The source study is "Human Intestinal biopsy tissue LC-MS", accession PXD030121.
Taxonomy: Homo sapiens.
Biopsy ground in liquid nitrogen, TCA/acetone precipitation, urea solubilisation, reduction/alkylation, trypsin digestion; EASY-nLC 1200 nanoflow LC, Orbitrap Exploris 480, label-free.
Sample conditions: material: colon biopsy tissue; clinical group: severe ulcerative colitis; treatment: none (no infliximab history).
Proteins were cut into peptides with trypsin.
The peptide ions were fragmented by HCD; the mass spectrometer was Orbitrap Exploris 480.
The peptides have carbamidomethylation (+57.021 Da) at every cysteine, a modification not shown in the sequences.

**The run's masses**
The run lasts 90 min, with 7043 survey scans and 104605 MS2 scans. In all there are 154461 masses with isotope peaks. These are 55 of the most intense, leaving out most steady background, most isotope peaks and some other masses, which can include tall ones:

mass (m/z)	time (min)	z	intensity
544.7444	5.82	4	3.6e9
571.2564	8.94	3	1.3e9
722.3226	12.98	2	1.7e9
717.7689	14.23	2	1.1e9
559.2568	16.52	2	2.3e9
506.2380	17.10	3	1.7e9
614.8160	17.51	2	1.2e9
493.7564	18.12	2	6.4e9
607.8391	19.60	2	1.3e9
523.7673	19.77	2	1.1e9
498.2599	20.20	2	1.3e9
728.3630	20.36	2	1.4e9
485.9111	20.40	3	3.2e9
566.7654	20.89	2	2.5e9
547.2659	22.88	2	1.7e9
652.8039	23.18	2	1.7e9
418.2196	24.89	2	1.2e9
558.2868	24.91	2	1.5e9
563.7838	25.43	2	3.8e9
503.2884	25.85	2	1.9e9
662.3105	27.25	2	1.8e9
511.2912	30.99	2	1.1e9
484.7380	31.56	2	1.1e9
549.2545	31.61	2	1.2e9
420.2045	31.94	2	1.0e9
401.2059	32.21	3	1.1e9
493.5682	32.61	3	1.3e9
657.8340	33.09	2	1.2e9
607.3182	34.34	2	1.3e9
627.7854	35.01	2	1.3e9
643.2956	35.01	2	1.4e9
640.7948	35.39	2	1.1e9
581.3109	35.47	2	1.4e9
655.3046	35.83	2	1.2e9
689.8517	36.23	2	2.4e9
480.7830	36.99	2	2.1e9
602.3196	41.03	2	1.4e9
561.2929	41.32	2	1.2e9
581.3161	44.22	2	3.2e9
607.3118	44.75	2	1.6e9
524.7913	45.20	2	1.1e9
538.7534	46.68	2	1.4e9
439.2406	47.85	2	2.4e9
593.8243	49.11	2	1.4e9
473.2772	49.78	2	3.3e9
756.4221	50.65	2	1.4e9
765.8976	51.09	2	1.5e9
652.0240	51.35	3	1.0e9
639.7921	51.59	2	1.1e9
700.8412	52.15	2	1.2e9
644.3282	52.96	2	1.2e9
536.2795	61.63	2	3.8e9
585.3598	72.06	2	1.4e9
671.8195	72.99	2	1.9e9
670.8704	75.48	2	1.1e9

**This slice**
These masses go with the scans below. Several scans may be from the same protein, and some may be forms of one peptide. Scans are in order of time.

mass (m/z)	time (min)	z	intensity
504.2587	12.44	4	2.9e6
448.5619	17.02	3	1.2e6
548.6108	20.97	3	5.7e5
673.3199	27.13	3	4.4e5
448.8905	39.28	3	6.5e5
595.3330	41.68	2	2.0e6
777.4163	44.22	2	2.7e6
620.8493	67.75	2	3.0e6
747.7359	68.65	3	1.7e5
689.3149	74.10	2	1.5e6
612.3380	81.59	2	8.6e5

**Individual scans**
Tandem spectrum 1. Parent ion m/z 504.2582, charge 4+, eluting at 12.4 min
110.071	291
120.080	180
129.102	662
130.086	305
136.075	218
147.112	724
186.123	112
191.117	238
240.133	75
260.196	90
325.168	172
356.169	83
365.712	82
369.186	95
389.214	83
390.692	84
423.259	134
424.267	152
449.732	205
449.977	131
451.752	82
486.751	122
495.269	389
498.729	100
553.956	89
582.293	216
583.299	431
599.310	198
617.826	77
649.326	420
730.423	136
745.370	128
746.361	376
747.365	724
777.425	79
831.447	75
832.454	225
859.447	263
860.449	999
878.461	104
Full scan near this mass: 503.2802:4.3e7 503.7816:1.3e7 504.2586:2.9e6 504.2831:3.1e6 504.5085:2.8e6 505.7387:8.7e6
Annotated peaks: imm. H 110.07, imm. F 120.08, y1-H2O 129.10, y1-NH3 130.09, imm. Y 136.08, y1 147.11, a2 191.12, y5(2+) 325.17, b3 356.17, y3 389.21, b7(2+) 390.69, y15(4+) 449.73, b9(2+) 498.73, y15(3+) 599.31, y10(2+) 617.83, y5 649.33, y6 777.43
Top hit: AFHSSLHESIQKPYNQK
Conf.: 99%
From: Plasma membrane calcium-transporting ATPase 4 (ATP2B4, P23634)

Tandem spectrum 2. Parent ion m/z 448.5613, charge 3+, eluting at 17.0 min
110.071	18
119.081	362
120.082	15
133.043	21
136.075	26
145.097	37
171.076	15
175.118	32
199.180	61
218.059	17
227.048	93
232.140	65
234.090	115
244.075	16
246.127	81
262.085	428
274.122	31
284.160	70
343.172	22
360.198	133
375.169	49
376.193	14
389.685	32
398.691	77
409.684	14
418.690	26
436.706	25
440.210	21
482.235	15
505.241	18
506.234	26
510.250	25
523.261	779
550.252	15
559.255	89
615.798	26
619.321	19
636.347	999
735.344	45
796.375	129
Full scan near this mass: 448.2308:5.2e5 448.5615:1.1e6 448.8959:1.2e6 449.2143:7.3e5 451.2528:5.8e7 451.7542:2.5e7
Annotated peaks: imm. H 110.07, y1 175.12, a2 199.18, y2 232.14, y4 376.19, y8(2+) 436.71, y11-H2O(2+) 550.25, y11(2+) 559.26, y12(2+) 615.80, y7 735.34
Top hit: LLSGTHVMEGSGR
Conf.: 90%
From: Plasma membrane calcium-transporting ATPase 4 (ATP2B4, P23634) (or a close relative)

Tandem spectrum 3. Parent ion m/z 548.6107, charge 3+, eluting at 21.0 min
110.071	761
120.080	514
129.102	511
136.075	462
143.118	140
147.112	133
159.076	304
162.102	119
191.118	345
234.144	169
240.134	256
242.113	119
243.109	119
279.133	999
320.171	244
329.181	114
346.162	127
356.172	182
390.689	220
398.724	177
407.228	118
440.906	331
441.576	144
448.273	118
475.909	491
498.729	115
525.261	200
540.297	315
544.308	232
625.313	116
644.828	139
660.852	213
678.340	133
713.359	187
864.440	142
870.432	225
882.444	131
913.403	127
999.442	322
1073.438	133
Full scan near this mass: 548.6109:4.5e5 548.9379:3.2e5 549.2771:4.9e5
Relative to scan 1, the neutral mass is about 370.19 Da lighter. Recurring here: scan 1's b3, b7(2+) and b9(2+). Shifted by that mass, divided by the ion's charge: scan 1's y5 to 279.13 (y2 here), y6 to 407.23 (y3 here), y15(3+) to 475.91 (y12(3+) here).
Annotated peaks: imm. H 110.07, imm. F 120.08, imm. Y 136.08, a2 191.12, y2 279.13, int. SIQ 329.18, b3 356.17, b7(2+) 390.69, y3 407.23, y12(3+) 475.91, b9(2+) 498.73, b6-H2O 625.31, y11(2+) 644.83, y12(2+) 713.36, y7 864.44
Top hit: AFHSSLHESIQKPY
Conf.: 90%
From: Plasma membrane calcium-transporting ATPase 4 (ATP2B4, P23634)

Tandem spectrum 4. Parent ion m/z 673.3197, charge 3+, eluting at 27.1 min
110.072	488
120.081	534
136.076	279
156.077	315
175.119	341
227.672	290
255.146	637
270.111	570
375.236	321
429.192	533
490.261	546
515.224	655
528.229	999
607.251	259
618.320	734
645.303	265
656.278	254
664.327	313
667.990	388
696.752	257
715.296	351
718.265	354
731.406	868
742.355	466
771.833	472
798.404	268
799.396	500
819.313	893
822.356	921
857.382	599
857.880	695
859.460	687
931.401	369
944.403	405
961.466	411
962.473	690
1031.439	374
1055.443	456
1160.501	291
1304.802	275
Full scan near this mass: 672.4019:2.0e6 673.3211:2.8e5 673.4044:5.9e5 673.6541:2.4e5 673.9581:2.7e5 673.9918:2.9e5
Annotated peaks: y1 175.12, y3 375.24, b7(2+) 429.19, y4 490.26, b4 515.22, y5 618.32, y6 731.41, b6 742.36, b14(2+) 822.36, b7 857.38, y7 859.46, b8 944.40, b9 1031.44
Top hit: REDNLNDSSQQLQDSLR
Conf.: 99%
From: ELKS/Rab6-interacting/CAST family member 1 (ERC1, Q8IUD2)

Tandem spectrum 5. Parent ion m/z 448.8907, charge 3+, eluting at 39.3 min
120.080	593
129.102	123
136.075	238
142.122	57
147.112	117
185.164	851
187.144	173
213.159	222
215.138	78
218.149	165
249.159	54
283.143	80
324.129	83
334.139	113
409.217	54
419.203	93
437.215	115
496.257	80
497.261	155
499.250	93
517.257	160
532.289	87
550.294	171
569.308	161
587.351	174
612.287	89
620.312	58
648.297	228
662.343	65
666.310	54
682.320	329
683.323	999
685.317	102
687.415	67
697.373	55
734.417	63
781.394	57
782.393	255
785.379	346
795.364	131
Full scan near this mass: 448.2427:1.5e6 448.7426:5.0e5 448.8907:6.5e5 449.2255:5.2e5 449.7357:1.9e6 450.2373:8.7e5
Annotated peaks: imm. F 120.08, y1-H2O 129.10, y1 147.11, y2 218.15, b3 324.13, a4 409.22, b4-H2O 419.20, b4 437.22, y5-H2O 499.25, y5 517.26, b5-H2O 532.29, b5 550.29, y6 648.30, b6 697.37, y7 795.36
Top hit: EHGLIFMET(-h2o)SAK
Conf.: 40%
Runners-up: EHGLIFMETS(-h2o)AK (25%); EHGLIFME(-h2o)TSAK (20%)
From: Ras-related protein Rab-2A (RAB2A, P61019) (or a close relative)

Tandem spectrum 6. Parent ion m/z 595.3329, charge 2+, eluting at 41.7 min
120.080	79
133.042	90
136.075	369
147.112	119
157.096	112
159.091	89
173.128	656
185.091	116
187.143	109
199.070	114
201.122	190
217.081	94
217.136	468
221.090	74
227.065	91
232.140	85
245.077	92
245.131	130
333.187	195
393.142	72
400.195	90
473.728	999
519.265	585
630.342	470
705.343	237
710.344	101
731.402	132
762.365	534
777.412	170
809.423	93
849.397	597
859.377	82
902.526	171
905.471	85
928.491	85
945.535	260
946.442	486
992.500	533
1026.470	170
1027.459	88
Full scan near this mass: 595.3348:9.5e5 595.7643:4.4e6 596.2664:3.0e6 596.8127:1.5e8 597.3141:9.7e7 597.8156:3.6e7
Annotated peaks: y1 147.11, a2 217.14, b2 245.13, y6 731.40, y8-NH3 928.49, y8 945.54
Top hit: MITIDGK(carb)QIK
Conf.: 25%
Runners-up: MITIDGKQIK(carb) (10%)
From: Ras-related protein Rab-2A (RAB2A, P61019), if the peptide is right

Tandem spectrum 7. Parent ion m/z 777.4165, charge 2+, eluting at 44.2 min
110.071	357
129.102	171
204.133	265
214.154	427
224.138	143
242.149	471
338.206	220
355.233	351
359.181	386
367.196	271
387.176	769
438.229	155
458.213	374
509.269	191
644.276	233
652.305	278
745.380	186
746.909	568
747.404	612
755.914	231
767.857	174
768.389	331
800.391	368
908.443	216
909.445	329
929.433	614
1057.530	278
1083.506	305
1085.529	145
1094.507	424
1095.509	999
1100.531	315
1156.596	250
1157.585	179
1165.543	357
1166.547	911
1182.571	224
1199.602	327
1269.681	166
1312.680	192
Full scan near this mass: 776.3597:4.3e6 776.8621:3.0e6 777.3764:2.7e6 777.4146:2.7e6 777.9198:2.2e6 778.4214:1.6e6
Annotated peaks: y1-H2O 129.10, y2 204.13, a2 214.15, b2-H2O 224.14, b2 242.15, b3-NH3 338.21, b3 355.23, y3 367.20, y4 438.23, y5 509.27, y7 800.39, y8 929.43, y9-NH3 1083.51, y9 1100.53, y10-NH3 1182.57, y10 1199.60, y11 1312.68
Top hit: QLIVK(carb)EYQAAYGK
Conf.: 90%
From: Annexin A3 (ANXA3, P12429)

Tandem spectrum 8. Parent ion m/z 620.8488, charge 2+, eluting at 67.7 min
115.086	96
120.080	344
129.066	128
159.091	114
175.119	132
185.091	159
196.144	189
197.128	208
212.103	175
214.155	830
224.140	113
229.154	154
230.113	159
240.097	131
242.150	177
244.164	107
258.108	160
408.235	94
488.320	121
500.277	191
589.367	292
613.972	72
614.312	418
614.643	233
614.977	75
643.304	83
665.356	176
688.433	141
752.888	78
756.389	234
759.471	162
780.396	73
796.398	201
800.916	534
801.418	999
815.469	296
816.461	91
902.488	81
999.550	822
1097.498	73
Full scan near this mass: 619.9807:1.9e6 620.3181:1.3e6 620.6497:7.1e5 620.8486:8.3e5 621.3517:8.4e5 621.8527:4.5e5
Annotated peaks: imm. F 120.08, a2 214.16, b2-H2O 224.14, b2 242.15, y2 244.16, y7(2+) 408.24, y9(2+) 500.28, int. PSPDVF 643.30, y7 815.47, y8 902.49, y9 999.55
Top hit: QIPSPDVFLPK
Conf.: 90%
From: Plasma membrane calcium-transporting ATPase 4 (ATP2B4, P23634)

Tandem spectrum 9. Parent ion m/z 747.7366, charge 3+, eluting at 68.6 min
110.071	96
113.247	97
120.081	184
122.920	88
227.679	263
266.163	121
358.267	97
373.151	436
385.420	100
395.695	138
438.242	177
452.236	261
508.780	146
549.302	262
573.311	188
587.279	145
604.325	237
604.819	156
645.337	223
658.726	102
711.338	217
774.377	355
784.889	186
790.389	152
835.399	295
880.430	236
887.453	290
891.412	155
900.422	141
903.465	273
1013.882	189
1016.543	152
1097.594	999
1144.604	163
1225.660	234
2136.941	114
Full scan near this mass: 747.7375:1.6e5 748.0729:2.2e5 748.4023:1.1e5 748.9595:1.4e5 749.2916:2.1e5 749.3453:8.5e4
Annotated peaks: imm. H 110.07, b2 266.16, b7(2+) 395.70, b8(2+) 452.24, b9(2+) 508.78, y9(2+) 549.30, y10-H2O(2+) 604.33, y10-NH3(2+) 604.82, y5 645.34, y6 774.38, b7 790.39, y7 887.45, b8 903.47, b9 1016.54, y9 1097.59, b10 1144.60, y10 1225.66
Top hit: HKPSPDQIIQPLLELDQNR
Conf.: 90%
From: ELKS/Rab6-interacting/CAST family member 1 (ERC1, Q8IUD2)

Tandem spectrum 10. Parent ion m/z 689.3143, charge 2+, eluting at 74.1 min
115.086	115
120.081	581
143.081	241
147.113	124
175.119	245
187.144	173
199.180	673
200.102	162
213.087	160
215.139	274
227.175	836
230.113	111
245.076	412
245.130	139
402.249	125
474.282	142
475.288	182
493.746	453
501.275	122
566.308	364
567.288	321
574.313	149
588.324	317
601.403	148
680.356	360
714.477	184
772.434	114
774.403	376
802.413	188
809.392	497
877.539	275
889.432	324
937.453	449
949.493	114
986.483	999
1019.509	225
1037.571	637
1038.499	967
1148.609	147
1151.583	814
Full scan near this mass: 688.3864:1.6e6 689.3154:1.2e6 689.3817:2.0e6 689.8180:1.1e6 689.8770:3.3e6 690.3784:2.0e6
Annotated peaks: imm. F 120.08, y1 175.12, b2 245.08, y3 402.25, y7(2+) 493.75, y4 588.32, y5 774.40, y6 889.43, y7 986.48
Top hit: EDFPDWWQVR
Conf.: 99%
From: Cytoplasmic tyrosine-protein kinase BMX (BMX, P51813)
Probably mixed in: ILLTQENPFFR [z=2] - b2 227.18, y4 566.31, y5 680.36, y6 809.39, y7 937.45, y8 1038.50, y9 1151.58

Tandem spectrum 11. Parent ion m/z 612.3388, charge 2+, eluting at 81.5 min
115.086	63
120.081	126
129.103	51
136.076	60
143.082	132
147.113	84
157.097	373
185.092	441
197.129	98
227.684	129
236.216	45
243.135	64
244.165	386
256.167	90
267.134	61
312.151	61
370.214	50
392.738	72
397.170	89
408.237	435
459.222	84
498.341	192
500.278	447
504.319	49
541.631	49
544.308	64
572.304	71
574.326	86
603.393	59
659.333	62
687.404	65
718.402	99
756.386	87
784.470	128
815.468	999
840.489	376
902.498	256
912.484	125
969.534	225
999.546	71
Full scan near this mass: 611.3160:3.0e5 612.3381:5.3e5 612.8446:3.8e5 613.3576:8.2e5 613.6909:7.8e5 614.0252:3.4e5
Against scan 8, this peptide measures about 17.02 Da lighter. Shared peaks include scan 8's y2, y7, y7(2+), y8, y9 and y9(2+).
Annotated peaks: imm. F 120.08, y1-H2O 129.10, y1 147.11, int. PS-CO 157.10, int. PS 185.09, a2 197.13, y2 244.17, int. PSPD 397.17, y7(2+) 408.24, int. PDVF 459.22, y9(2+) 500.28, y4 504.32, int. PDVFL 572.30, y5 603.39, y7 815.47, y8 902.50, y9 999.55
Top hit: (pyro)-QIPSPDVFLPK
Conf.: 99%
From: Plasma membrane calcium-transporting ATPase 4 (ATP2B4, P23634)

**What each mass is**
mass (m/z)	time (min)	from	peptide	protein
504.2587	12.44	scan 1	AFHSSLHESIQKPYNQK	ATP2B4
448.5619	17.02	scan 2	LLSGTHVMEGSGR	ATP2B4 (or a close relative)
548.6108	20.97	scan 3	AFHSSLHESIQKPY	ATP2B4
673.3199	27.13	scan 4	REDNLNDSSQQLQDSLR	ERC1
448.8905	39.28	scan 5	EHGLIFMET(-h2o)SAK (site uncertain)	RAB2A (or a close relative)
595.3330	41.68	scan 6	MITIDGK(carb)QIK (only a guess)	RAB2A, if the peptide is right
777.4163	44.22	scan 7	QLIVK(carb)EYQAAYGK	ANXA3
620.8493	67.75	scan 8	QIPSPDVFLPK	ATP2B4
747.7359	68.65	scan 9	HKPSPDQIIQPLLELDQNR	ERC1
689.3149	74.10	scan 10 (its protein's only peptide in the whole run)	EDFPDWWQVR	BMX (rests on one peptide)
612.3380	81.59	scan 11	(pyro)-QIPSPDVFLPK	ATP2B4

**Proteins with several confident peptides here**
- Scans 1, 2, 3, 8 and 11: 4 peptides of Plasma membrane calcium-transporting ATPase 4 (ATP2B4, P23634). These scans cover residues 256-268, 489-499 and 1145-1161 of its 1241 residues. 1 of the peptides could also come from a close relative.
- Scans 4 and 9: 2 peptides of ELKS/Rab6-interacting/CAST family member 1 (ERC1, Q8IUD2). These scans cover residues 817-833 and 1002-1020 of its 1116 residues.